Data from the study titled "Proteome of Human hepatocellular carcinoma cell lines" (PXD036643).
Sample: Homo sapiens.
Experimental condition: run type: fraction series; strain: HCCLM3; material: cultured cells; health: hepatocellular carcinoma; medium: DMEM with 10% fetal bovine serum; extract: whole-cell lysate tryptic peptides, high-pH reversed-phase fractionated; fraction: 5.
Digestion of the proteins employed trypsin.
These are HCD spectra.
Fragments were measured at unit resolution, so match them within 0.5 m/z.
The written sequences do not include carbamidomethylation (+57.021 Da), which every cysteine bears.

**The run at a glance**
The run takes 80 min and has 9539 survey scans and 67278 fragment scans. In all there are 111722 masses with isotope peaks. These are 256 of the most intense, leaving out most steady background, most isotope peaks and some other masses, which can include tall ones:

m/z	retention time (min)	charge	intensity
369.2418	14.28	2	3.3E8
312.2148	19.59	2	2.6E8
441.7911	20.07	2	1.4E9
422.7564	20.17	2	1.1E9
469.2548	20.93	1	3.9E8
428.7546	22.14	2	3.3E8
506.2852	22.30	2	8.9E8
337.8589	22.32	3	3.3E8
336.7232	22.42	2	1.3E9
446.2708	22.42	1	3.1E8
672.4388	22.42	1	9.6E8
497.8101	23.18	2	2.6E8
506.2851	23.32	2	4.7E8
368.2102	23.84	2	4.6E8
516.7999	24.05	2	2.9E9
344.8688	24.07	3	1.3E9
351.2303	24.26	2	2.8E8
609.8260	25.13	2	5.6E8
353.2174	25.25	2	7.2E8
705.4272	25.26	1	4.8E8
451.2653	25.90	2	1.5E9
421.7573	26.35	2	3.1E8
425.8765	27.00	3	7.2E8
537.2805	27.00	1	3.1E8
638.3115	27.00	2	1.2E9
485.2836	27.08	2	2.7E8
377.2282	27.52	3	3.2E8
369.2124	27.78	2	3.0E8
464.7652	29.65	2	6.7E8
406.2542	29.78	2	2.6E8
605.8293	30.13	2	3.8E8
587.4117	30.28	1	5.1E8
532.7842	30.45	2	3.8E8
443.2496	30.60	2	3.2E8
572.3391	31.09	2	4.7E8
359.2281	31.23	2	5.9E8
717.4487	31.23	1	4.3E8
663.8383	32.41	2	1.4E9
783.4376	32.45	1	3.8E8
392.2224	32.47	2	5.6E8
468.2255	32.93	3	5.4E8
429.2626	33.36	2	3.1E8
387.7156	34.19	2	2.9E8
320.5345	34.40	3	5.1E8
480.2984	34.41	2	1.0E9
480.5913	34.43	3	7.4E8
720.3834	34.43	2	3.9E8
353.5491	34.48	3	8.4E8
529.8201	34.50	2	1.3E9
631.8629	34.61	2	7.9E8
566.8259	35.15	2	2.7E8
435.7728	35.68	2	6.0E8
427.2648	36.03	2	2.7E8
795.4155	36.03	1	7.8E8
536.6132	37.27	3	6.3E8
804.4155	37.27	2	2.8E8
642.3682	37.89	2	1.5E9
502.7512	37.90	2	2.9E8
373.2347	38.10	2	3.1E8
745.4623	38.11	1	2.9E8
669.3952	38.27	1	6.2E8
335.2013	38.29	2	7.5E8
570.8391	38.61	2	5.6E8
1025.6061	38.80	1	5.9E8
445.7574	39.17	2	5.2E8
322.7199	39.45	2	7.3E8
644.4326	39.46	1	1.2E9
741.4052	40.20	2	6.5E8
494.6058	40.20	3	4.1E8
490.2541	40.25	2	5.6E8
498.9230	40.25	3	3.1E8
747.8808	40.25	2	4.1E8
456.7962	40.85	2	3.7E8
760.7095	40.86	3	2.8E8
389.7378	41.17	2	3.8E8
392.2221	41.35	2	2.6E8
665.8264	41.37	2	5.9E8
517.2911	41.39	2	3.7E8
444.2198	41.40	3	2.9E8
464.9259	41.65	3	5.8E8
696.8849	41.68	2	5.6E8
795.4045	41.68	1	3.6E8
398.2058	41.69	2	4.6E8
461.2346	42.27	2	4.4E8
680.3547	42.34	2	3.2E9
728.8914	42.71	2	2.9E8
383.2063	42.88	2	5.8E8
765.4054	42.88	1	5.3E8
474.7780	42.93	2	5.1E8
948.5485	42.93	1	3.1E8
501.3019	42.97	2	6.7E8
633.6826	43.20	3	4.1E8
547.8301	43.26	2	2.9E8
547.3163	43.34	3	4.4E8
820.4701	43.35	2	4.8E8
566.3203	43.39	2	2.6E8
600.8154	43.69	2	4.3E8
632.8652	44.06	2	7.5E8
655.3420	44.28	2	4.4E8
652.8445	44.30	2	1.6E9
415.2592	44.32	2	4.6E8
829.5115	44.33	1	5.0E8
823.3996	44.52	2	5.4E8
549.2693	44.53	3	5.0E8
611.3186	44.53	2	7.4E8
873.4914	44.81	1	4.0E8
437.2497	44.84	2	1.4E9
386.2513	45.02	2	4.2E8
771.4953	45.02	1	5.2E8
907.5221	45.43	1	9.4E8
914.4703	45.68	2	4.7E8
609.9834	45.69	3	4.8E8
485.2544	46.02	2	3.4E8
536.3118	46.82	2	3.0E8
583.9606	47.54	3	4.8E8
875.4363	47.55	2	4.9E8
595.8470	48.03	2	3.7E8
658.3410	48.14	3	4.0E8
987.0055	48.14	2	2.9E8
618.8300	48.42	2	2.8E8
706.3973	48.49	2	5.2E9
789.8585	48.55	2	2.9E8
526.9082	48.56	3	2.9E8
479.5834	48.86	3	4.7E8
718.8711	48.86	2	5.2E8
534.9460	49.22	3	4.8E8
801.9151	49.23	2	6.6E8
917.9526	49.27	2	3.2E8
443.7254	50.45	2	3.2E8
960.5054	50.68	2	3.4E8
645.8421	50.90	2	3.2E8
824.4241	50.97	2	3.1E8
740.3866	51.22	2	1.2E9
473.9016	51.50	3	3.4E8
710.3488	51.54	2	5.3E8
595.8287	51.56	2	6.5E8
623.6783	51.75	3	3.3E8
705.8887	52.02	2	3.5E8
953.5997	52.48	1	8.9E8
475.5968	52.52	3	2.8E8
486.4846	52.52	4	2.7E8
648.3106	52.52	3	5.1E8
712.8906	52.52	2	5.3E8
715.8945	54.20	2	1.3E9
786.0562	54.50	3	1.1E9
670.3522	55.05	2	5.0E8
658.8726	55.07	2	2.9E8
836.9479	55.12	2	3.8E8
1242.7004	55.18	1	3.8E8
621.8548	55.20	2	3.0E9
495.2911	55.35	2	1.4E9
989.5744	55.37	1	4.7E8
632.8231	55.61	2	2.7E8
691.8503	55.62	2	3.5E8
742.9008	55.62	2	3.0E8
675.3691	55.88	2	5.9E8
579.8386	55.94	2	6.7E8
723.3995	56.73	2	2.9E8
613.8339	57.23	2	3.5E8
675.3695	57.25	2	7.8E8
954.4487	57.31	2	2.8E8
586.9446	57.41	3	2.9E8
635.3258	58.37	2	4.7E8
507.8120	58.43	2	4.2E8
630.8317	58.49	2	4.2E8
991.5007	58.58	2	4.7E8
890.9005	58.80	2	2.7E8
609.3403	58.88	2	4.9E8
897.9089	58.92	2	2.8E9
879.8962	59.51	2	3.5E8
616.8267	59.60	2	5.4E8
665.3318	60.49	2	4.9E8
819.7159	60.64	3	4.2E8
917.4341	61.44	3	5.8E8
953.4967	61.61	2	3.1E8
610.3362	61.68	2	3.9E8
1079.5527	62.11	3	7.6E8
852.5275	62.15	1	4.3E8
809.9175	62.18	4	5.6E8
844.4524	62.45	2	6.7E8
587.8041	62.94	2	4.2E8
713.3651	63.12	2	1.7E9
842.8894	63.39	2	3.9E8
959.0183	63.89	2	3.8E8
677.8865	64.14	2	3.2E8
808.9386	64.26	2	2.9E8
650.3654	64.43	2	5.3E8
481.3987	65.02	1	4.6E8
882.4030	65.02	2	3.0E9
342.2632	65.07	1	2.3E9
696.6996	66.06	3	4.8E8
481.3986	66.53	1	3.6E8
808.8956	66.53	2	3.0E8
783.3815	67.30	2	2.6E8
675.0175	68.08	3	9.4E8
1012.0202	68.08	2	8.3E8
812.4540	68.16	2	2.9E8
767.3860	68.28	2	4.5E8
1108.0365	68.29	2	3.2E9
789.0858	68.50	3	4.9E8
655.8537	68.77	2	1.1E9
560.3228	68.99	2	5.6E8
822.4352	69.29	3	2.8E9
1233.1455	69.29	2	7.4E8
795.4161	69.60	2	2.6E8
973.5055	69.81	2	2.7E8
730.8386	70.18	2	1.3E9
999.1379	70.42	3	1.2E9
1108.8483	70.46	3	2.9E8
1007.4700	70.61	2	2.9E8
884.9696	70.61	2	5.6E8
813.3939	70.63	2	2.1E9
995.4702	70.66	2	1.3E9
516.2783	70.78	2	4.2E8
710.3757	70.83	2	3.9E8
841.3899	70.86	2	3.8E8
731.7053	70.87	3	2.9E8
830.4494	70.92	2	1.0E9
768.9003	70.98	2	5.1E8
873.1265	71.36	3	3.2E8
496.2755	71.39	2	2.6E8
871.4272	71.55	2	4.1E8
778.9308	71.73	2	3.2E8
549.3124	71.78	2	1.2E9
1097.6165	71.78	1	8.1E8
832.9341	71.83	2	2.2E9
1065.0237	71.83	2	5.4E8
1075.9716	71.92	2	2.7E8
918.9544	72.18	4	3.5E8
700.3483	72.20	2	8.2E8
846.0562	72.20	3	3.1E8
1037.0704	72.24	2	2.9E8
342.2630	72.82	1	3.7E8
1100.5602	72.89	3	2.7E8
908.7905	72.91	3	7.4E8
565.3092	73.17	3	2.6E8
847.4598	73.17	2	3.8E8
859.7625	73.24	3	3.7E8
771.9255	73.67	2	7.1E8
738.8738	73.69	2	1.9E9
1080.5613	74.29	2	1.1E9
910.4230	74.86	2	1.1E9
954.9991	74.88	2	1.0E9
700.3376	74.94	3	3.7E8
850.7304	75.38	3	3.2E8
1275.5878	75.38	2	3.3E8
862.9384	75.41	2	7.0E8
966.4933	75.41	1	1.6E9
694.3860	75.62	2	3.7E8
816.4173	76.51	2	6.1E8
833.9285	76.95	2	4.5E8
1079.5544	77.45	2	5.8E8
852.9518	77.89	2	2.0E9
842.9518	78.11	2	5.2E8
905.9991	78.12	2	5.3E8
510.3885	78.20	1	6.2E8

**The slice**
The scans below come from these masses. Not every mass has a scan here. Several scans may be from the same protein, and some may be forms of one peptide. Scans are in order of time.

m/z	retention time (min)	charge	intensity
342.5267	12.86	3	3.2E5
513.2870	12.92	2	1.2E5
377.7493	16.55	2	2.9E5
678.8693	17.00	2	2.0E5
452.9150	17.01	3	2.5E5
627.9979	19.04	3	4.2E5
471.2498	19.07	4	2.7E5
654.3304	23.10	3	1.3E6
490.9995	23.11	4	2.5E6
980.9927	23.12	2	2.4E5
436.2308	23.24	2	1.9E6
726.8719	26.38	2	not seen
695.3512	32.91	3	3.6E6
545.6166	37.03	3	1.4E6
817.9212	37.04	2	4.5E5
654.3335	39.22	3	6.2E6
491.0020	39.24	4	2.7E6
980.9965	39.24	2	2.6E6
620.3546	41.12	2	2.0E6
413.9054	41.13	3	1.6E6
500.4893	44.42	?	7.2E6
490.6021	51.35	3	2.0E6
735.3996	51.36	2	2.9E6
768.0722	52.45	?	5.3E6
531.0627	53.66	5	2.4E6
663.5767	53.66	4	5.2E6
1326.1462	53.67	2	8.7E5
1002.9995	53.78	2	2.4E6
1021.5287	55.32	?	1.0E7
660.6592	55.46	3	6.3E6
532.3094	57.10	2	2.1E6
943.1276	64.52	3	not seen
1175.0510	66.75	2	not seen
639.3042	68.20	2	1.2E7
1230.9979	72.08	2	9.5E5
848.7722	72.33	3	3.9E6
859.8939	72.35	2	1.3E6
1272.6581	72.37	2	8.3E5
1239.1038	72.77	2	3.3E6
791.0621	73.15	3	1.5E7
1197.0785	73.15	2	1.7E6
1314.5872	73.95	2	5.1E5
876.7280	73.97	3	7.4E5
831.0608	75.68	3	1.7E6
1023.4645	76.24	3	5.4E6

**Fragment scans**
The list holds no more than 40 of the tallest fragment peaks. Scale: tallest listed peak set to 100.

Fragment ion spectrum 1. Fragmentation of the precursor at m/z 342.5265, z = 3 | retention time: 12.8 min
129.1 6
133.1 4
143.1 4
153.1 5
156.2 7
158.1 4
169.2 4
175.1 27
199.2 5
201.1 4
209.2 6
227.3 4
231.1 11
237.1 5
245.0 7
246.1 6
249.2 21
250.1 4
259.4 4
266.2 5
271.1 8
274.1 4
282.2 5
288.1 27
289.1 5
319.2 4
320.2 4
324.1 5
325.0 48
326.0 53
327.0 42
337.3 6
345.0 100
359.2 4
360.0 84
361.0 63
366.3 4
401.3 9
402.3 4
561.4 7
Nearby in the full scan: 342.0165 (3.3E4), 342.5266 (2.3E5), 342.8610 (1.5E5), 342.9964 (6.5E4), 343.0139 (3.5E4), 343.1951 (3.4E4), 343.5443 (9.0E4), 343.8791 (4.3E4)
Fragment ions: y1+ = 175.1; y2+ = 288.1; y3+ = 401.3; y4+ = 561.4; y5++ = 345.0; b2+ = 266.2; b3+ = 337.3; y1-NH3+ = 158.1; b2-NH3+ = 249.2; b3-H2O+ = 319.2
Top hit: KHAQCLLR 99%

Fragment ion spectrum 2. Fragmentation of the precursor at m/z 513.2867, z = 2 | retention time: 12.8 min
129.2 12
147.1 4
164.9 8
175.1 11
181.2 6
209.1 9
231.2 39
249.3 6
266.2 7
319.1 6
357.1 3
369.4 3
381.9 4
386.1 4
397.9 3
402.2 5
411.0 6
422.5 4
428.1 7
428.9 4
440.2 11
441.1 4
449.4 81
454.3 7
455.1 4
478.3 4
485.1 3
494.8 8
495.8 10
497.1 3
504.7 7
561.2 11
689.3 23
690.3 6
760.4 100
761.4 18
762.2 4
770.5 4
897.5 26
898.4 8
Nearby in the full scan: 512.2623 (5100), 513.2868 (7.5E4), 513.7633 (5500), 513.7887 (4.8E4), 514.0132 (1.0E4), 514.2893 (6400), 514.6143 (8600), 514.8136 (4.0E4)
Same neutral mass as scan 1, in a different charge state and at about the same time. Shared peaks include that scan's b2+, y1+ and y4+.
Fragment ions: y1+ = 175.1; y4+ = 561.2; y5+ = 689.3; y6+ = 760.4; y7+ = 897.5; y7++ = 449.4; b2+ = 266.2; b3-H2O+ = 319.1; y5+ isotope = 690.3; y6+ isotope = 761.4; y7+ isotope = 898.4
Top hit: KHAQCLLR 99%

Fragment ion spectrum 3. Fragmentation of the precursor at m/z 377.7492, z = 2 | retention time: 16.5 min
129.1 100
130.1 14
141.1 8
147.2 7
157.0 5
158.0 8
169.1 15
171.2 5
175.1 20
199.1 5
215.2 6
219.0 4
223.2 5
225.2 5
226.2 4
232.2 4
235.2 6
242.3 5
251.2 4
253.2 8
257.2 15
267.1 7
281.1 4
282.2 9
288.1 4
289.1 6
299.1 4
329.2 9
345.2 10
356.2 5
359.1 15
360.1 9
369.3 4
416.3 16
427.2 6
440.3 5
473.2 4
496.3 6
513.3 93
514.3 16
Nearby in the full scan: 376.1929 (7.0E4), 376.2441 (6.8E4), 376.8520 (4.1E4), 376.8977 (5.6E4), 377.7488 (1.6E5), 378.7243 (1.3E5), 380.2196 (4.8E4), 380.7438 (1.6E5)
Fragment ions: y1+ = 175.1; y2+ = 232.2; y3+ = 345.2; y4+ = 416.3; y5+ = 513.3; y5++ = 257.2; b2+ = 242.3; y1-NH3+ = 158.0; y2-NH3+ = 215.2; y5-NH3+ = 496.3; b2-NH3+ = 225.2; y5+ isotope = 514.3
Top hit: LKPALGR 85%; else GAIPLRK 10%

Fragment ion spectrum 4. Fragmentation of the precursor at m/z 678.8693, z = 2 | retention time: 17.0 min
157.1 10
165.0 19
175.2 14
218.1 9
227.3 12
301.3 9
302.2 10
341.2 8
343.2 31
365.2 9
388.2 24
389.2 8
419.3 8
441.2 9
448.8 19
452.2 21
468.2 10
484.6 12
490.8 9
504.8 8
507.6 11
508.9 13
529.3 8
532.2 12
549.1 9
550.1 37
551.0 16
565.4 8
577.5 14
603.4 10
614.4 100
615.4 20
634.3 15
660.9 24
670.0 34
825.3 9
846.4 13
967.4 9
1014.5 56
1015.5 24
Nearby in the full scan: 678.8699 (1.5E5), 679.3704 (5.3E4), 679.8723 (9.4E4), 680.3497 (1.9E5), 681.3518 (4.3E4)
Fragment ions: y1+ = 175.2; y6+ = 532.2; y7+ = 603.4; y10+ = 846.4; y12+ = 1014.5; b3+ = 343.2; b9+ = 825.3; b10++ = 448.8; b11+ = 967.4; y1-H2O+ = 157.1; y3-NH3+ or y7++ = 302.2; parent-H2O++ = 670.0; y12+ isotope = 1015.5
Top hit: VSRPATAAAAAAGSR 99%

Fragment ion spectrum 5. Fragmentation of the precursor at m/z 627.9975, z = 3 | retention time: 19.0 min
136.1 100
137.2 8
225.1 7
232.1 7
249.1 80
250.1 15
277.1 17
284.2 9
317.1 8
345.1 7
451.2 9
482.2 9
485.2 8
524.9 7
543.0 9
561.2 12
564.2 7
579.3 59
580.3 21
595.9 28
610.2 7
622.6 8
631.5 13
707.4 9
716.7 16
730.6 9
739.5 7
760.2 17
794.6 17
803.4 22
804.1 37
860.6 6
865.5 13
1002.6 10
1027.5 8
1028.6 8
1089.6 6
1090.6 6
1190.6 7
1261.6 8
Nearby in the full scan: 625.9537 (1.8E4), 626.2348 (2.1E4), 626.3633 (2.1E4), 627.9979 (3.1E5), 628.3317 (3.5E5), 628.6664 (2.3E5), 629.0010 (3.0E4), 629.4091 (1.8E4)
Fragment ions: y2+ = 284.2; y4+ = 482.2; y5+ = 579.3; y6+ = 707.4; y8+ = 865.5; y9+ = 1002.6; y10+ = 1089.6; y11+ = 1190.6; y11++ = 595.9; y12+ = 1261.6; y12++ = 631.5; y14++ = 716.7; y15++ = 760.2; y16++ = 803.4; b2+ = 277.1; b4+ = 451.2; y5-H2O+ = 561.2; y16-H2O++ = 794.6; a2+ = 249.1; imm(Y) = 136.1; y5+ isotope = 580.3
Top hit: YLSSGIATSHSAKPPTHK 99%

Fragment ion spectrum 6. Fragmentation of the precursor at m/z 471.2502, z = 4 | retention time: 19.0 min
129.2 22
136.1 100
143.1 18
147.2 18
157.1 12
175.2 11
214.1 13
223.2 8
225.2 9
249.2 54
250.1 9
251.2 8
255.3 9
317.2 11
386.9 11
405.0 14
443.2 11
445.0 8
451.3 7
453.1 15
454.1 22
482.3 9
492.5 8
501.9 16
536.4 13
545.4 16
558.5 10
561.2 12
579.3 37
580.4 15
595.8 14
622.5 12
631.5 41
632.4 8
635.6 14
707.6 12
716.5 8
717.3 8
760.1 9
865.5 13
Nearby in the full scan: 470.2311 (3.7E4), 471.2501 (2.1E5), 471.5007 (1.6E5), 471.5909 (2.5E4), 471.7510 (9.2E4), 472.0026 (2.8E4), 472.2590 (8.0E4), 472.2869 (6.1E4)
Same neutral mass as scan 5, in a different charge state and at about the same time. Shared peaks include scan 5's y4+, y5+, y6+, y8+, y11++, y12++, y14++ and y15++.
Fragment ions: y1+ = 147.2; y4+ = 482.3; y5+ = 579.3; y6+ = 707.6; y8+ = 865.5; y9++ = 501.9; y10++ = 545.4; y11++ = 595.8; y12++ = 631.5; y14++ = 716.5; y15++ = 760.1; b4+ = 451.3; y1-H2O+ = 129.2; y12-H2O++ = 622.5; a2+ = 249.2; y10-H2O++ or y16+++ = 536.4; imm(Y) = 136.1; y5+ isotope = 580.4
Top hit: YLSSGIATSHSAKPPTHK 99%

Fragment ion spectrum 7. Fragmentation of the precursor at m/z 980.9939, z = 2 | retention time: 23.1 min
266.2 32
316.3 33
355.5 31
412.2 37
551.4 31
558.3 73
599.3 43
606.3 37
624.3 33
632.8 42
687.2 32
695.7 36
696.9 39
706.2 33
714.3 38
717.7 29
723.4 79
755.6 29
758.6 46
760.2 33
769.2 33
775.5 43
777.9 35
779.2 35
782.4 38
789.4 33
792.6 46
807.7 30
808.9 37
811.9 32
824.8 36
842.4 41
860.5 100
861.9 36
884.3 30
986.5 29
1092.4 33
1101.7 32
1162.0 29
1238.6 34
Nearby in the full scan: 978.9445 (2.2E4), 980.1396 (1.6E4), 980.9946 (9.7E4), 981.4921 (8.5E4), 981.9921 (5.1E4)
Fragment ions: y4+ = 412.2; y8+ = 860.5; y11+ = 1238.6; b6+ = 624.3; b7+ = 723.4; b10+ = 1101.7; y2-H2O+ = 266.2; y8-H2O+ = 842.4; b6-H2O+ = 606.3
Top hit: INATSHVIQHPMYGAGHK 90%

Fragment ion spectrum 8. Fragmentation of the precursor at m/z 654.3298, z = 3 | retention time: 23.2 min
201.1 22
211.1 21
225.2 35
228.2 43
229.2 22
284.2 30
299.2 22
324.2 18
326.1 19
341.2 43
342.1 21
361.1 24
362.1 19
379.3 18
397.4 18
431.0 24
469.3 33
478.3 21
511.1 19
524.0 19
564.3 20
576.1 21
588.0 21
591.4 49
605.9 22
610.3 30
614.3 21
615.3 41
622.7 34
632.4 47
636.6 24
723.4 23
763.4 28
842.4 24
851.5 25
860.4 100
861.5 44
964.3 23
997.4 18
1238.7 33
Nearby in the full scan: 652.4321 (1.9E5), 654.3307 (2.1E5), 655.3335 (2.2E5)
The same neutral mass as scan 7, at another charge and at about the same time. Recurring here: that scan's b7+, y8+ and y11+.
Fragment ions: y2+ = 284.2; y3+ = 341.2; y5+ = 469.3; y6+ = 632.4; y7+ = 763.4; y8+ = 860.4; y8++ = 431.0; y9+ = 997.4; y11+ = 1238.7; b2+ = 228.2; b3+ = 299.2; b7+ = 723.4; b17+++ = 605.9; y3-NH3+ = 324.2; y6-H2O+ = 614.3; y8-H2O+ = 842.4; b2-NH3+ = 211.1; y8+ isotope = 861.5
Top hit: INATSHVIQHPMYGAGHK 99%

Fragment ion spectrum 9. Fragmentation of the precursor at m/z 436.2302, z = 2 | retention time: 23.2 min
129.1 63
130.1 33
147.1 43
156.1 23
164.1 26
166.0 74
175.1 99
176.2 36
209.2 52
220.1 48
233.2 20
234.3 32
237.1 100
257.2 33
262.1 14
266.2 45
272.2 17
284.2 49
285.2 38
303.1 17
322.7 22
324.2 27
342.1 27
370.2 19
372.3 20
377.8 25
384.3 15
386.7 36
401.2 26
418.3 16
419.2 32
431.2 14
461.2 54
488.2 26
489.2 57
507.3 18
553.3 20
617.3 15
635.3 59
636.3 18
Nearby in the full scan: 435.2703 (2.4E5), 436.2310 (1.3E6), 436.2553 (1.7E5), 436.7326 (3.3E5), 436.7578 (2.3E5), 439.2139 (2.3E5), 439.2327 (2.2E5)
Fragment ions: y1+ = 147.1; y2+ = 284.2; y3+ = 431.2; y4+ = 488.2; y5+ = 635.3; y6++ = 386.7; b2+ = 237.1; b3+ = 384.3; y1-H2O+ = 129.1; y2-H2O+ = 266.2; y5-H2O+ = 617.3; a2+ = 209.2; y5+ isotope = 636.3
Top hit: VHFGFHK 99%

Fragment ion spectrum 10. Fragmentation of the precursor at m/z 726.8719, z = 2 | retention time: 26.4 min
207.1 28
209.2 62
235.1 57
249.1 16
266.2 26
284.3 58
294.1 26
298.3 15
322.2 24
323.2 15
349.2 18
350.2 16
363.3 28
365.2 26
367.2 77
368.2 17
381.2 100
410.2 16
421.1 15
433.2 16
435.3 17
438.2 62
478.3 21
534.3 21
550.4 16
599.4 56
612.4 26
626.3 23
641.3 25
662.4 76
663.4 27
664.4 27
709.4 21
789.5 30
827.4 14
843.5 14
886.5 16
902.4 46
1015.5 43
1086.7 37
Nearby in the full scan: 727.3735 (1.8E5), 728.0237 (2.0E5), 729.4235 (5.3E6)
Fragment ions: y2+ = 284.3; y3+ = 381.2; y5+ = 626.3; y6+ = 789.5; y7+ = 902.4; y8+ = 1015.5; y9+ = 1086.7; y10++ = 612.4; b3+ = 367.2; b4+ = 438.2; b6+ = 664.4; b7+ = 827.4; y2-H2O+ = 266.2; y3-H2O+ = 363.3; y4-NH3+ = 478.3; b3-H2O+ = 349.2; b4-NH3+ = 421.1; b5-NH3+ = 534.3; a4+ = 410.2; b3+ isotope = 368.2
Top hit: TQHAILYMNPHK 99%

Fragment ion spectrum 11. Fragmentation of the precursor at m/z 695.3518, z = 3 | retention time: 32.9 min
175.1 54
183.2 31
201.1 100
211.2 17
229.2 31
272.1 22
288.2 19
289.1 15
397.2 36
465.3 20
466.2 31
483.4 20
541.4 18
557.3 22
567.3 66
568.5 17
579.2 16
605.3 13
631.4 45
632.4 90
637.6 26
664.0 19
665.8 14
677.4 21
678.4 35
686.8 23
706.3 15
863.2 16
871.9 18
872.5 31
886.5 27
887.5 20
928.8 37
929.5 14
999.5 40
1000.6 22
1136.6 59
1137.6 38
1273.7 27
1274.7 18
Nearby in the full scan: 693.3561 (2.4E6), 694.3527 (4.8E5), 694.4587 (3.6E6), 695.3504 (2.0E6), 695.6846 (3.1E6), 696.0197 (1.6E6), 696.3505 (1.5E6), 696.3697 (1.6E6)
Fragment ions: y1+ = 175.1; y2+ = 288.2; y7+ = 886.5; y8+ = 999.5; y9+ = 1136.6; y10+ = 1273.7; y11++ = 706.3; y15++ = 871.9; y16++ = 928.8; b2+ = 229.2; b6++ = 272.1; b12++ = 664.0; b2-H2O+ = 211.2; a2+ = 201.1; y10++ or b17+++ = 637.6; y7+ isotope = 887.5; y8+ isotope = 1000.6; y9+ isotope = 1137.6; y10+ isotope = 1274.7
Top hit: EVLGSGMHHHLQNNELLR 99%

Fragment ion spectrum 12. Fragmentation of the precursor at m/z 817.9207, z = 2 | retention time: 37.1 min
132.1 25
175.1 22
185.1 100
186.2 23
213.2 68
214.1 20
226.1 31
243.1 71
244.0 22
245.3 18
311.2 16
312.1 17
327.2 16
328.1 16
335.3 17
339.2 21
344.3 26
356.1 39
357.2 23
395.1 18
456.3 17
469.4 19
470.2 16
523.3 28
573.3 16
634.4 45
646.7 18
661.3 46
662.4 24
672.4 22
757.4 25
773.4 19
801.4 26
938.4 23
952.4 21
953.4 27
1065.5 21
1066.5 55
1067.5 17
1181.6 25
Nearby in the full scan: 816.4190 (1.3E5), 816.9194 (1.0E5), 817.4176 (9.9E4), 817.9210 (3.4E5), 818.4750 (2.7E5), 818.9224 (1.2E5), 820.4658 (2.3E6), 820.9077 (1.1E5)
Fragment ions: y1+ = 175.1; y2+ = 312.1; y4+ = 573.3; y5+ = 672.4; y6+ = 801.4; y7+ = 938.4; y9+ = 1066.5; y10+ = 1181.6; b2+ = 213.2; a2+ = 185.1; y9+ isotope = 1067.5
Top hit: IVLQN[Deamidated]GAHEVFNHR 99%

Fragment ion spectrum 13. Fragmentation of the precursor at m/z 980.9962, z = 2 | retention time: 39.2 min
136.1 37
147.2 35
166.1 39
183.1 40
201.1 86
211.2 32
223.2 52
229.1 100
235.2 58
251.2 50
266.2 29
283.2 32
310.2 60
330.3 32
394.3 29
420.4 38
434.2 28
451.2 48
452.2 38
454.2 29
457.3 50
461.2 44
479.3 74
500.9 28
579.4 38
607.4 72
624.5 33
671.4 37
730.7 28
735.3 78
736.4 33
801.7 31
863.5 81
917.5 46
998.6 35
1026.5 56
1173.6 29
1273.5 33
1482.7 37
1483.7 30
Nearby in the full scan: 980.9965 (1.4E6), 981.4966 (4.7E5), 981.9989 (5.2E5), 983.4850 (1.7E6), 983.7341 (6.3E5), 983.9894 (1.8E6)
Fragment ions: y1+ = 147.2; y2+ = 310.2; y3+ = 457.3; y12+ = 1482.7; b2+ = 229.1; b4+ = 479.3; b11++ = 607.4; b2-H2O+ = 211.2; b4-H2O+ = 461.2; a2+ = 201.1; b6-H2O+ or b12++ = 671.4; imm(Y) = 136.1; y12+ isotope = 1483.7
Top hit: EVIHPLATSHQQYFYK 90%

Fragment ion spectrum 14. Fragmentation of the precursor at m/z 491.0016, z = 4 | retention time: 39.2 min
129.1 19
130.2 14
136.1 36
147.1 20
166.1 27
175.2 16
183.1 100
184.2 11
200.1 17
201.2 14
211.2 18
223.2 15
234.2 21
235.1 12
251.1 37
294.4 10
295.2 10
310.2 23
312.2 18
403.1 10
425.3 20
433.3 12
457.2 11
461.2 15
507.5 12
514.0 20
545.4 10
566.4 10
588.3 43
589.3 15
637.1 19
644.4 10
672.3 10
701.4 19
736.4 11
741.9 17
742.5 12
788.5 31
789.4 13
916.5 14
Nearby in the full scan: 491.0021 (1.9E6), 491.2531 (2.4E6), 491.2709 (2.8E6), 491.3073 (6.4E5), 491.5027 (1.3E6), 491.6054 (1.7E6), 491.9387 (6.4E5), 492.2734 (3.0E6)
The same neutral mass as scan 13, at another charge and at about the same time. Recurring here: scan 13's y1+, y2+ and y3+.
Fragment ions: y1+ = 147.1; y2+ = 310.2; y3+ = 457.2; y7++ = 507.5; y10++ = 637.1; y12++ = 741.9; y15++ = 916.5; y1-H2O+ = 129.1; b2-H2O+ = 211.2; b4-H2O+ = 461.2; imm(Y) = 136.1
Top hit: EVIHPLATSHQQYFYK 90%

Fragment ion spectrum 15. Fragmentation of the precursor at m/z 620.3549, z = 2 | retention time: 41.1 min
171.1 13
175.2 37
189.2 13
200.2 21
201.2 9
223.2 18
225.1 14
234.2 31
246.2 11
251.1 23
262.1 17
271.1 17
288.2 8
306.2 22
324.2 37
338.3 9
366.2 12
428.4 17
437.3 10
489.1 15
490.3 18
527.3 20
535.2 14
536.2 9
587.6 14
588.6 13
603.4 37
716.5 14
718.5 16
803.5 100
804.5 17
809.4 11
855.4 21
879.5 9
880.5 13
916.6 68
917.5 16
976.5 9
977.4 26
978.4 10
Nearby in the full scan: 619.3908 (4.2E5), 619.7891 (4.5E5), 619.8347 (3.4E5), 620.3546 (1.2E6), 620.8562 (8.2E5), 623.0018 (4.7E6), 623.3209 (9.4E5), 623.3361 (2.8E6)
Fragment ions: y1+ = 175.2; y4+ = 490.3; y5+ = 603.4; y6+ = 716.5; y7+ = 803.5; y8+ = 916.6; y9++ = 527.3; b3+ = 324.2; b4+ = 437.3; b3-H2O+ = 306.2; y7+ isotope = 804.5; y8+ isotope = 917.5
Top hit: VSHLSLISVER 99%

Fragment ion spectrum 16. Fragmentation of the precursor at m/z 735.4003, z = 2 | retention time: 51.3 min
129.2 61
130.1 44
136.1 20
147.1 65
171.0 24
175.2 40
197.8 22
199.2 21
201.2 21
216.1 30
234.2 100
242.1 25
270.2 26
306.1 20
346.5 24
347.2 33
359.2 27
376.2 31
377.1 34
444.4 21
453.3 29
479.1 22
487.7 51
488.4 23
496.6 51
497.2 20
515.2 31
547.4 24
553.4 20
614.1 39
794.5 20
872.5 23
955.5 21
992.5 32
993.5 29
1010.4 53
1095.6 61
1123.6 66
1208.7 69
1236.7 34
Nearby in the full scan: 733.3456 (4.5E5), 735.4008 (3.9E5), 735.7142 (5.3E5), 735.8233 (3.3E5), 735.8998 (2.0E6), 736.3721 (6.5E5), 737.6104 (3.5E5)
Fragment ions: y1+ = 147.1; y2+ = 234.2; y3+ = 347.2; y5+ = 547.4; y9+ = 955.5; y11++ = 614.1; b3+ = 359.2; b4+ = 515.2; b9+ = 1010.4; b10+ = 1123.6; b11+ = 1236.7; y1-H2O+ = 129.2; b4-H2O+ = 497.2; b9-H2O+ = 992.5; a2+ or y2-H2O+ = 216.1
Top hit: QDDRPPLTSLLSK 99%

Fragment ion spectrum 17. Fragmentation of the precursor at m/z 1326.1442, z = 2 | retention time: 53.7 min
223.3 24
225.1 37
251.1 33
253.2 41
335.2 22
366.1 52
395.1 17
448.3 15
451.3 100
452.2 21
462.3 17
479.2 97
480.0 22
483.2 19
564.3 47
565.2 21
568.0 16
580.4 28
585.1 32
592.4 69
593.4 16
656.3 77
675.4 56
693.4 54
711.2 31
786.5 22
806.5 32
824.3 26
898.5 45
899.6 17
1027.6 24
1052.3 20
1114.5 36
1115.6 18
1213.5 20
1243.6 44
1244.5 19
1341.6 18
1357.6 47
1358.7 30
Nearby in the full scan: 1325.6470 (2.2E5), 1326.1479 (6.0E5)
Fragment ions: y2+ = 335.2; y3+ = 448.3; y4+ = 585.1; y5+ = 656.3; y7+ = 898.5; y8+ = 1027.6; y9+ = 1114.5; y10+ = 1243.6; y11+ = 1357.6; y20++ = 1213.5; b4+ = 479.2; b5+ = 592.4; b6+ = 693.4; b7+ = 824.3; b4-NH3+ = 462.3; b6-H2O+ = 675.4; b7-H2O+ = 806.5; a4+ = 451.3; a5+ = 564.3; b4+ isotope = 480.0; b5+ isotope = 593.4; y7+ isotope = 899.6; y9+ isotope = 1115.6; y10+ isotope = 1244.5; y11+ isotope = 1358.7
Top hit: ILDHLTMIDNKNESELEAHLCR 99%

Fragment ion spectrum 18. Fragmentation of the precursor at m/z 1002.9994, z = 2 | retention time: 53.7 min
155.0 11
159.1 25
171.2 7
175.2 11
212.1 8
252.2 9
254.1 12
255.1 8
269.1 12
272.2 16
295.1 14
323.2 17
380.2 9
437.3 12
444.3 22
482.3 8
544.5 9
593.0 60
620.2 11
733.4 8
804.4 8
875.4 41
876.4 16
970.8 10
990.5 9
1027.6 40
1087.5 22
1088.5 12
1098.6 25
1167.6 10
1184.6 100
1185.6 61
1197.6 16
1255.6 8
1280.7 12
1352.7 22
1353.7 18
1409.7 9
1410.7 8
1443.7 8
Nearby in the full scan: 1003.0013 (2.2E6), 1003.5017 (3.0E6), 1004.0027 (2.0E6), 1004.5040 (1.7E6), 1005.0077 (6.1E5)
Fragment ions: y1+ = 175.2; y2+ = 272.2; y5+ = 620.2; y6+ = 733.4; y7+ = 804.4; y8+ = 875.4; y9+ = 990.5; y10+ = 1087.5; y10++ = 544.5; y11+ = 1184.6; y11++ = 593.0; y12+ = 1255.6; y13+ = 1352.7; y14+ = 1409.7; y2-H2O+ = 254.1; y11-NH3+ = 1167.6; b5-NH3+ = 482.3; a2+ = 171.2; imm(W) = 159.1; y8+ isotope = 876.4; y10+ isotope = 1088.5; y11+ isotope = 1185.6; y13+ isotope = 1353.7; y14+ isotope = 1410.7
Top hit: VVWGGPGPAPPDAALCTSPR 99%

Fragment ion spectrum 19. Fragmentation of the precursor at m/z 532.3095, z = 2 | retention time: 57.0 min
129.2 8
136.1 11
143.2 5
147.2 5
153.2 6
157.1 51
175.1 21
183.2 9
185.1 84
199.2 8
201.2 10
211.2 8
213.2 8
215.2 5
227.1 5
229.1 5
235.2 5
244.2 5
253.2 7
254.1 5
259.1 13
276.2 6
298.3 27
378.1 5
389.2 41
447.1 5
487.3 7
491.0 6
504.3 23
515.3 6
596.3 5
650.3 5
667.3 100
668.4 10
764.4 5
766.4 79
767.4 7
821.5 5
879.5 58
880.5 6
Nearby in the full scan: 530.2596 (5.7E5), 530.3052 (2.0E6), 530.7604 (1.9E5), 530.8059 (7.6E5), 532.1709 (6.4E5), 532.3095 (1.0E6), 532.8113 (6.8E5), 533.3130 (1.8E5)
Fragment ions: y1+ = 175.1; y2+ = 276.2; y3+ = 389.2; y4+ = 504.3; y5+ = 667.3; y6+ = 766.4; y7+ = 879.5; b2+ = 185.1; b3+ = 298.3; y2-NH3+ = 259.1; y4-NH3+ = 487.3; y5-NH3+ = 650.3; a2+ = 157.1; imm(Y) = 136.1; y5+ isotope = 668.4; y6+ isotope = 767.4; y7+ isotope = 880.5
Top hit: ALLVYDITR 99%

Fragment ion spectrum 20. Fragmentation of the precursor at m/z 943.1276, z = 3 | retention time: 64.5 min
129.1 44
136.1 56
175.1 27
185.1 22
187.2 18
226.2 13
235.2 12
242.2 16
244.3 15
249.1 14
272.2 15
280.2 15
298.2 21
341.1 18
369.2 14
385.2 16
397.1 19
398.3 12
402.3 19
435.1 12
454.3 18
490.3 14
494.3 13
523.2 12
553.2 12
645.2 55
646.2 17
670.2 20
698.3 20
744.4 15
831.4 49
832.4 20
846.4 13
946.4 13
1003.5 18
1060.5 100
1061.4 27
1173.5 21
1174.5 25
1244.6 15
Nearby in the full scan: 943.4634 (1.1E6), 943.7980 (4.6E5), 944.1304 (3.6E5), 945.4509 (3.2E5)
Fragment ions: y1+ = 175.1; y3+ = 402.3; y6+ = 645.2; y7+ = 744.4; y8+ = 831.4; y9+ = 946.4; y10+ = 1003.5; y11+ = 1060.5; y12+ = 1173.5; y13+ = 1244.6; b2+ = 242.2; y3-NH3+ = 385.2; imm(Y) = 136.1; y6+ isotope = 646.2; y8+ isotope = 832.4; y11+ isotope = 1061.4
Top hit: IKPSLVCCEGYIYAIGGDSVGGELNR 90%

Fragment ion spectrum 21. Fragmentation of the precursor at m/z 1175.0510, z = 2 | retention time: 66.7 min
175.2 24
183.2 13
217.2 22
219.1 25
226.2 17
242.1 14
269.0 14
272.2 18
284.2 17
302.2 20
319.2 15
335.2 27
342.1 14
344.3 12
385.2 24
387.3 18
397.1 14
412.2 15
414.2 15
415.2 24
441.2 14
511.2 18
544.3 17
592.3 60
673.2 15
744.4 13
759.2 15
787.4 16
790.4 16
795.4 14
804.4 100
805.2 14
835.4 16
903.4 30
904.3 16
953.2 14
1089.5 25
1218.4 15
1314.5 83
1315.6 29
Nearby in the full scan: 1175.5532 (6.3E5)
Fragment ions: y1+ = 175.2; y2+ = 335.2; y4+ = 592.3; y6+ = 804.4; y7+ = 903.4; y8+ = 1089.5; y10+ = 1314.5; b2+ = 219.1; y6-NH3+ or y12++ = 787.4; y6+ isotope = 805.2; y7+ isotope = 904.3; y10+ isotope = 1315.6
Top hit: AFGSPFGLEEPQWVPDKECR 90%

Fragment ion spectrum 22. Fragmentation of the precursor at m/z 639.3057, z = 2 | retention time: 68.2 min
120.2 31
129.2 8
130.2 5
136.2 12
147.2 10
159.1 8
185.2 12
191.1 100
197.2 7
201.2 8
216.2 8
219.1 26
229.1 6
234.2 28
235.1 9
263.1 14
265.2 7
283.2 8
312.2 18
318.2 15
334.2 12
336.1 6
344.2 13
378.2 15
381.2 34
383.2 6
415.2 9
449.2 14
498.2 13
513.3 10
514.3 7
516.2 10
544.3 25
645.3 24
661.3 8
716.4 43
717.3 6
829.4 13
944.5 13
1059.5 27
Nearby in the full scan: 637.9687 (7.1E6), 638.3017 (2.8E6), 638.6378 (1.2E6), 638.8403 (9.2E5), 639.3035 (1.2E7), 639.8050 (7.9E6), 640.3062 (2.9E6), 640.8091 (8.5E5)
Fragment ions: y1+ = 147.2; y2+ = 234.2; y3+ = 381.2; y4+ = 544.3; y5+ = 645.3; y6+ = 716.4; y7+ = 829.4; y7++ = 415.2; y8+ = 944.5; y9+ = 1059.5; b2+ = 219.1; b3+ = 334.2; b4+ = 449.2; y1-H2O+ = 129.2; y2-H2O+ = 216.2; b2-H2O+ = 201.2; a2+ = 191.1; imm(F) = 120.2; imm(Y) = 136.2; y6+ isotope = 717.3
Top hit: AFDDIATYFSK 99%

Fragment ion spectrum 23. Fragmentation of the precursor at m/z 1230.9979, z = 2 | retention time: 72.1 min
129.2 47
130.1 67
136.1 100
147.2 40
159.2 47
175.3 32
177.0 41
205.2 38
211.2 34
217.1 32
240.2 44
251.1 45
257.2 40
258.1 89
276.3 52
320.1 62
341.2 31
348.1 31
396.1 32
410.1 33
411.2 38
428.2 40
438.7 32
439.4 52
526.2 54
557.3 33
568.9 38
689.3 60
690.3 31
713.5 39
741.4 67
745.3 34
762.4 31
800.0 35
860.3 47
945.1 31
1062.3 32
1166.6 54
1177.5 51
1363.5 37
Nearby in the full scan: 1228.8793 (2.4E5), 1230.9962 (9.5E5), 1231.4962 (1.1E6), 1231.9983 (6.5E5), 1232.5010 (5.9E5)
Fragment ions: y1+ = 147.2; y2+ = 276.3; y3+ = 439.4; y4+ = 526.2; y5+ = 689.3; b2+ = 205.2; b3+ = 320.1; b7+ = 741.4; b10+ = 1177.5; b11+ = 1363.5; a2+ = 177.0; imm(Y) = 136.1; imm(W) = 159.2; y5+ isotope = 690.3
Top hit: GFDIGNHFCEWMYDYSYEK 99%

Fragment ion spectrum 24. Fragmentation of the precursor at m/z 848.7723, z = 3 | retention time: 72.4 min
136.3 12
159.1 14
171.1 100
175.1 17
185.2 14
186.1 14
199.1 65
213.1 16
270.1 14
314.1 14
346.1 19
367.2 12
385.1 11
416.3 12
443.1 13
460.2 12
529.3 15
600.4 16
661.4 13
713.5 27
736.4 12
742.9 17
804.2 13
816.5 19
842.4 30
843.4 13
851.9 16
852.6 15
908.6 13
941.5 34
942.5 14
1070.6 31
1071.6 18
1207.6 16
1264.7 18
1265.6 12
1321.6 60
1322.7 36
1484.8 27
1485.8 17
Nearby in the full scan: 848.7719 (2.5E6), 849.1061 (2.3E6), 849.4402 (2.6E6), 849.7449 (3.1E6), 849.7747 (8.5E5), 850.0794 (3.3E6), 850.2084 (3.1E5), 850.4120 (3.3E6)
Fragment ions: y1+ = 175.1; y3+ = 416.3; y4+ = 529.3; y5+ = 600.4; y6+ = 713.5; y8+ = 941.5; y9+ = 1070.6; y10+ = 1207.6; y11+ = 1264.7; y12+ = 1321.6; y12++ = 661.4; y13+ = 1484.8; y13++ = 742.9; y14++ = 816.5; y16++ = 908.6; b2+ = 199.1; b3+ = 270.1; b4-NH3+ = 367.2; a2+ = 171.1; y7+ or b8+ = 842.4; y15++ or b16++ = 851.9; y8+ isotope = 942.5; y9+ isotope = 1071.6; y11+ isotope = 1265.6; y12+ isotope = 1322.7; y13+ isotope = 1485.8
Top hit: VVANSEEIAFYGGHEVELALLQR 99%

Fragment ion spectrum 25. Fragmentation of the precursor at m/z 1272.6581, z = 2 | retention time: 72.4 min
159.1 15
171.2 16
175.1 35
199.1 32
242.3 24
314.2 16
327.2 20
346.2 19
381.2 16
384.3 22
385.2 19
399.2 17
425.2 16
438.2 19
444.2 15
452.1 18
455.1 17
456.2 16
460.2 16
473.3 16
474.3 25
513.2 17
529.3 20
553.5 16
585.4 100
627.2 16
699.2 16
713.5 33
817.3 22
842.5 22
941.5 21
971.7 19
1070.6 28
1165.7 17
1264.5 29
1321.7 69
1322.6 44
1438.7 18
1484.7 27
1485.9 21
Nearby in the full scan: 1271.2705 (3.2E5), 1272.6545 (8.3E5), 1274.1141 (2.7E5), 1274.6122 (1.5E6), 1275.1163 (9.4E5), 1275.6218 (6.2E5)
Same neutral mass as scan 24, at another charge and at about the same time. The peaks in common include scan 24's b2+, y1+, y4+, y6+, y8+, y9+, y12+ and y13+.
Fragment ions: y1+ = 175.1; y4+ = 529.3; y6+ = 713.5; y7+ = 842.5; y8+ = 941.5; y9+ = 1070.6; y12+ = 1321.7; y13+ = 1484.7; b2+ = 199.1; b4+ = 384.3; y3-NH3+ = 399.2; a2+ = 171.2; a3+ = 242.3; y12+ isotope = 1322.6; y13+ isotope = 1485.9
Top hit: VVANSEEIAFYGGHEVELALLQR 99%

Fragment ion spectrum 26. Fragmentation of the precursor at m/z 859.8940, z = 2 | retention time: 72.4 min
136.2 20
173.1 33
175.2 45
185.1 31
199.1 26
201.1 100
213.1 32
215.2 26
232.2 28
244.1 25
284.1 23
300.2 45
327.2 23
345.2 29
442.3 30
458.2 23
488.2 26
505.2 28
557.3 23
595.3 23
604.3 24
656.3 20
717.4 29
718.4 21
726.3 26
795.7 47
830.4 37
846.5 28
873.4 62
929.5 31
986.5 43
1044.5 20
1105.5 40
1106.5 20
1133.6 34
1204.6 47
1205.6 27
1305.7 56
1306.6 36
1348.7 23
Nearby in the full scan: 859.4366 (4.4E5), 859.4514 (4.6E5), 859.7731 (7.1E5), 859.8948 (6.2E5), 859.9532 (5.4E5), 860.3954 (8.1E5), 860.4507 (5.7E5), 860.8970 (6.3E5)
Fragment ions: y1+ = 175.2; y3+ = 345.2; y5+ = 595.3; y6+ = 726.3; y7+ = 873.4; y8+ = 986.5; y9+ = 1133.6; b8+ = 846.5; y3-H2O+ = 327.2; imm(Y) = 136.2
Top hit: GSPDNDFLFMYSVAR 99%

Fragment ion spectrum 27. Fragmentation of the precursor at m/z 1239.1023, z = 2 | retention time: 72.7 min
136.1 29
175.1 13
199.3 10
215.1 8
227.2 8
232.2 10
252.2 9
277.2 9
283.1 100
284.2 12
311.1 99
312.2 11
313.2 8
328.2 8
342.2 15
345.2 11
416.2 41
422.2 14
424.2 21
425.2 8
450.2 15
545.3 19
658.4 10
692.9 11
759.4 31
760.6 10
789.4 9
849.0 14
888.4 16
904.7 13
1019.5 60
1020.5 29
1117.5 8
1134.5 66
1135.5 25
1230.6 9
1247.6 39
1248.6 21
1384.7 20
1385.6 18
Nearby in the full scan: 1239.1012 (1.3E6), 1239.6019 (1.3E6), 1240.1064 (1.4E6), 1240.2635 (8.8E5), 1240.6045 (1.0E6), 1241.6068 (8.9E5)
Fragment ions: y1+ = 175.1; b4+ = 450.2; b10+ = 1020.5; b11+ = 1134.5; b12+ = 1247.6; b3-H2O+ = 345.2; b5-H2O+ = 545.3; b8-NH3+ = 789.4; b11-NH3+ = 1117.5; a4+ = 422.2; imm(Y) = 136.1; b11+ isotope = 1135.5; b12+ isotope = 1248.6
Top hit: FNTSLAGDLTNLVHGSHCSKYR 60%

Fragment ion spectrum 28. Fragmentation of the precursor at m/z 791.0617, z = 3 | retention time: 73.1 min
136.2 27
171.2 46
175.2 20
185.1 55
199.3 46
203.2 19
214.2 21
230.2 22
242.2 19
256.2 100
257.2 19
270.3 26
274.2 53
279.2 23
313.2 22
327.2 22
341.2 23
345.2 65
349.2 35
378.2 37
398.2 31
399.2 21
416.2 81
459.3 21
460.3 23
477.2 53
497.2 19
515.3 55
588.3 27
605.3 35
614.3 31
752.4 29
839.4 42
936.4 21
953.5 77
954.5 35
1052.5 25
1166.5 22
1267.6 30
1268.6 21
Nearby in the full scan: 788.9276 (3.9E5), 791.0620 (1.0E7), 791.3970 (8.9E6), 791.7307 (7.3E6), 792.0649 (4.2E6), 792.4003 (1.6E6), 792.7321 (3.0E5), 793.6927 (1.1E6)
Fragment ions: y3+ = 349.2; y4+ = 477.2; y5+ = 605.3; y6+ = 752.4; y7+ = 839.4; y8+ = 953.5; y9+ = 1052.5; y10+ = 1166.5; y11+ = 1267.6; b2+ = 203.2; b3+ = 274.2; b4+ = 345.2; b5+ = 416.2; b6+ = 515.3; b7+ = 614.3; y2-H2O+ = 230.2; y4-H2O+ = 459.3; y4-NH3+ = 460.3; y5-NH3+ = 588.3; y8-NH3+ = 936.4; b2-H2O+ = 185.1; b3-H2O+ = 256.2; b4-H2O+ = 327.2; b5-H2O+ = 398.2; b6-H2O+ = 497.2; y3++ or a2+ = 175.2; imm(Y) = 136.2; y8+ isotope = 954.5; y11+ isotope = 1268.6
Top hit: DSAAAVVVYDITNVNSFQQTTK 99%

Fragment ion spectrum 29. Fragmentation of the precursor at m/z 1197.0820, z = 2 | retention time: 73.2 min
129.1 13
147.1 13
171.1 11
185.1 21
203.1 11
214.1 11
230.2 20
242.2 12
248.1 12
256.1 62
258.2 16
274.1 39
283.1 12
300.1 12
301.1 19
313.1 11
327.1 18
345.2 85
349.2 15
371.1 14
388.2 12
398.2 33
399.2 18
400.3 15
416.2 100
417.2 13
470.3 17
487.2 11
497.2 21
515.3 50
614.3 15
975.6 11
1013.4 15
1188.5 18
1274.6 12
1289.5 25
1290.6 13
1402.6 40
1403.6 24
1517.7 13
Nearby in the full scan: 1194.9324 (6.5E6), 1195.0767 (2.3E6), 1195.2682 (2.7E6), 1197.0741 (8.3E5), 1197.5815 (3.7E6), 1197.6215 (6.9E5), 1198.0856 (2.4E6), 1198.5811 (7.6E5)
Fragment ions: none made
Top hit: unidentified

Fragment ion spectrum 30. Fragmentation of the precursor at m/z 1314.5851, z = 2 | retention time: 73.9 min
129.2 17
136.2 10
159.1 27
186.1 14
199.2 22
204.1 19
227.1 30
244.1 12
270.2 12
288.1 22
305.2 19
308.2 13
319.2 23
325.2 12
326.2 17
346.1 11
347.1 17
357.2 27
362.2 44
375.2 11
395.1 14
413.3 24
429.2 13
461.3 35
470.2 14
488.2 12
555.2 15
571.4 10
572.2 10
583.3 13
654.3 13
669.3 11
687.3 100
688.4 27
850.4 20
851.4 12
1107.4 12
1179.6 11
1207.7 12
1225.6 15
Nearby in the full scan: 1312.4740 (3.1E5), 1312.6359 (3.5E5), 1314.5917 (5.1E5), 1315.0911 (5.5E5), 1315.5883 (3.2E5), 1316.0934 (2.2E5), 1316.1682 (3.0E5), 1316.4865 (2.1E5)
Fragment ions: y2+ = 204.1; y3+ = 305.2; y4+ = 362.2; y5+ = 461.3; y7+ = 687.3; y8+ = 850.4; y10+ = 1107.4; b3+ = 288.1; b4+ = 375.2; y1-H2O+ = 129.2; y2-H2O+ = 186.1; y7-H2O+ = 669.3; b4-H2O+ = 357.2; a4+ = 347.1; a6+ = 654.3; imm(Y) = 136.2; y7+ isotope = 688.4; y8+ isotope = 851.4
Top hit: SAESFCWPEWGLAEQYPEVGTGK 90%

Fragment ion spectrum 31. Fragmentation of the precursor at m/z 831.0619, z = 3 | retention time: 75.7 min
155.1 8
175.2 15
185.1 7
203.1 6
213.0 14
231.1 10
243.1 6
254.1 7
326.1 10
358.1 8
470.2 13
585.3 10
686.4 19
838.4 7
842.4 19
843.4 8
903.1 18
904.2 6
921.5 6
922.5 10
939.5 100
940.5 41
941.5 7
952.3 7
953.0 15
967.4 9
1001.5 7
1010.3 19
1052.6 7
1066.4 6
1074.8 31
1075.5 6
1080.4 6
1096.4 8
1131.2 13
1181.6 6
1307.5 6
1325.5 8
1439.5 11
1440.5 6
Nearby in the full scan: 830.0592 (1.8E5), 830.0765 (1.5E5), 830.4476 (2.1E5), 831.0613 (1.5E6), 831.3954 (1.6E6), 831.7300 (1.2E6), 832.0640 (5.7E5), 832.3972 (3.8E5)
Fragment ions: y1+ = 175.2; y5+ = 585.3; y6+ = 686.4; y8+ = 842.4; y9+ = 939.5; y9++ = 470.2; y10+ = 1052.6; y15++ = 838.4; y16++ = 903.1; y17++ = 952.3; y18++ = 1010.3; y19++ = 1074.8; y20++ = 1131.2; y21++ = 1181.6; b2+ = 231.1; b8+ = 967.4; b11+ = 1325.5; b12+ = 1439.5; y9-H2O+ = 921.5; y9-NH3+ = 922.5; b2-H2O+ = 213.0; b3-H2O+ = 326.1; b9-H2O+ = 1080.4; b11-H2O+ = 1307.5; a2+ = 203.1; y8+ isotope = 843.4; y9+ isotope = 940.5; b12+ isotope = 1440.5
Top hit: ETIEDVEEMLNNLPGVTSVHSR with a sodium ion in place of a proton (+21.982 Da); the site is not settled 90%

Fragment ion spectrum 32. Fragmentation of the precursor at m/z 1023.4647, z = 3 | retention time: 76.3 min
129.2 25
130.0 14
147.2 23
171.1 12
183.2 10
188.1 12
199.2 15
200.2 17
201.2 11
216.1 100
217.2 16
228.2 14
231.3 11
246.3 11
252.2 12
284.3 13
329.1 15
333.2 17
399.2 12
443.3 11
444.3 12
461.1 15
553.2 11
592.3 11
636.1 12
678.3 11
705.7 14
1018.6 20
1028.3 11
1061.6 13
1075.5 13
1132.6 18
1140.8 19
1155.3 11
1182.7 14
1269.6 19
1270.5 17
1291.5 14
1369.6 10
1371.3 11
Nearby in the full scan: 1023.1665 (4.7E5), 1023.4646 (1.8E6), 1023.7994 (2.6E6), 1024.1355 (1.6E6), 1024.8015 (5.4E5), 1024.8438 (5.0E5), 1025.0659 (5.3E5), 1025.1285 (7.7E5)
Fragment ions: y1+ = 147.2; y2+ = 246.3; y3+ = 333.2; y4+ = 461.1; y4++ = 231.3; y5+ = 592.3; y9+ = 1018.6; y10+ = 1132.6; y20++ = 1140.8; b2+ = 216.1; b3+ = 329.1; b10+ = 1155.3; b19++ = 1061.6; b21++ = 1182.7; y1-H2O+ = 129.2; y2-H2O+ = 228.2; y4-H2O+ = 443.3; y4-NH3+ = 444.3; b2-NH3+ = 199.2; b4-NH3+ = 399.2; a2+ = 188.1; y11+ or y22++ = 1269.6
Top hit: TNISDEESEQATEMLVHNAQNLMQSVK with a sodium ion in place of a proton (+21.982 Da); the site is not settled 90%

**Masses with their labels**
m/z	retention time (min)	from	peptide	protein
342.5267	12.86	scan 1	KHAQCLLR	BIRC6
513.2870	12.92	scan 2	KHAQCLLR	BIRC6
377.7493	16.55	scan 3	LKPALGR	-
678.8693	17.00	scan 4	VSRPATAAAAAAGSR	DHX29
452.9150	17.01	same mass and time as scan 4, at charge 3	VSRPATAAAAAAGSR	DHX29
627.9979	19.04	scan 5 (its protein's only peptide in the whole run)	YLSSGIATSHSAKPPTHK	STARD3 (rests on one peptide)
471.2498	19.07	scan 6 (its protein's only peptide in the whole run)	YLSSGIATSHSAKPPTHK	STARD3 (rests on one peptide)
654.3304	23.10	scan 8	INATSHVIQHPMYGAGHK	BIRC6
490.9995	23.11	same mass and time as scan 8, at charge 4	INATSHVIQHPMYGAGHK	BIRC6
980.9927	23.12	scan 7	INATSHVIQHPMYGAGHK	BIRC6
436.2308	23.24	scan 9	VHFGFHK	ASCC3
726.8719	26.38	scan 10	TQHAILYMNPHK	DHX29
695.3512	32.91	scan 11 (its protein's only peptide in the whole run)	EVLGSGMHHHLQNNELLR	IFRD2 (rests on one peptide)
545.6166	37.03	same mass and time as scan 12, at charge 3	IVLQN[Deamidated]GAHEVFNHR	CRYZ
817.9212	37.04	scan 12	IVLQN[Deamidated]GAHEVFNHR	CRYZ
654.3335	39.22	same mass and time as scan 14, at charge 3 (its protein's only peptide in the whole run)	EVIHPLATSHQQYFYK	STEAP1 (or a close relative) (rests on one peptide)
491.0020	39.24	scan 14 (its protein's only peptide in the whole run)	EVIHPLATSHQQYFYK	STEAP1 (or a close relative) (rests on one peptide)
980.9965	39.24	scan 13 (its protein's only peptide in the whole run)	EVIHPLATSHQQYFYK	STEAP1 (or a close relative) (rests on one peptide)
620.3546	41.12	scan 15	VSHLSLISVER	HPS5
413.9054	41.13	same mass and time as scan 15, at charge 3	VSHLSLISVER	HPS5
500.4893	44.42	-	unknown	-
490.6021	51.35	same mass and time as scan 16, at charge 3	QDDRPPLTSLLSK	CKAP5
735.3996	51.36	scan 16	QDDRPPLTSLLSK	CKAP5
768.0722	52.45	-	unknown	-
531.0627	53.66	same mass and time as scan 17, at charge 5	ILDHLTMIDNKNESELEAHLCR	CKAP5
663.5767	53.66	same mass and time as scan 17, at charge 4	ILDHLTMIDNKNESELEAHLCR	CKAP5
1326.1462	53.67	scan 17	ILDHLTMIDNKNESELEAHLCR	CKAP5
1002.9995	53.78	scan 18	VVWGGPGPAPPDAALCTSPR	SHROOM1
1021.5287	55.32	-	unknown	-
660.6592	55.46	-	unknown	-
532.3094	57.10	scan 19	ALLVYDITR	RAB2A (or a close relative)
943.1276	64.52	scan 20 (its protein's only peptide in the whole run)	IKPSLVCCEGYIYAIGGDSVGGELNR	KBTBD2 (rests on one peptide)
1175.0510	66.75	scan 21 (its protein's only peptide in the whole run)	AFGSPFGLEEPQWVPDKECR	ZFYVE21 (rests on one peptide)
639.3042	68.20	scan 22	AFDDIATYFSK	SSX1
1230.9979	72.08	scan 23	GFDIGNHFCEWMYDYSYEK	CHKA
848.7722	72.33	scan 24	VVANSEEIAFYGGHEVELALLQR	ABCD1
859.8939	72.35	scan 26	GSPDNDFLFMYSVAR	UBR3
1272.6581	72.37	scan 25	VVANSEEIAFYGGHEVELALLQR	ABCD1
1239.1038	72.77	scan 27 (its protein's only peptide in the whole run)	FNTSLAGDLTNLVHGSHCSKYR (uncertain)	CACHD1, if the peptide is right (rests on one peptide)
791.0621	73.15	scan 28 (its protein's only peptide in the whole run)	DSAAAVVVYDITNVNSFQQTTK	RAB6C (or a close relative) (rests on one peptide)
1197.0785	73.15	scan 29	unknown	-
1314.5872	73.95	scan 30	SAESFCWPEWGLAEQYPEVGTGK	PLOD3
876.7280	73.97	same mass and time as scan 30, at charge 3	SAESFCWPEWGLAEQYPEVGTGK	PLOD3
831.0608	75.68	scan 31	ETIEDVEEMLNNLPGVTSVHSR + a sodium ion in place of a proton (+21.982 Da) (site open)	PSMD13
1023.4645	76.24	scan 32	TNISDEESEQATEMLVHNAQNLMQSVK and a sodium ion in place of a proton (+21.982 Da), position not fixed by the fragments	VCL

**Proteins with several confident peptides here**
- Scans 1, 2, 7 and 8: 2 peptides of Dual E2 ubiquitin-conjugating enzyme/E3 ubiquitin-protein ligase BIRC6 (BIRC6, Q9NR09). These scans cover residues 3837-3854 and 4179-4186 of its 4857 residues.
- Scans 4 and 10: 2 peptides of ATP-dependent RNA helicase DHX29 (DHX29, Q7Z478). These scans cover residues 42-56 and 833-844 of its 1369 residues.
- Scans 16 and 17: 2 peptides of Cytoskeleton-associated protein 5 (CKAP5, Q14008). These scans cover residues 1775-1796 and 1953-1965 of its 2032 residues.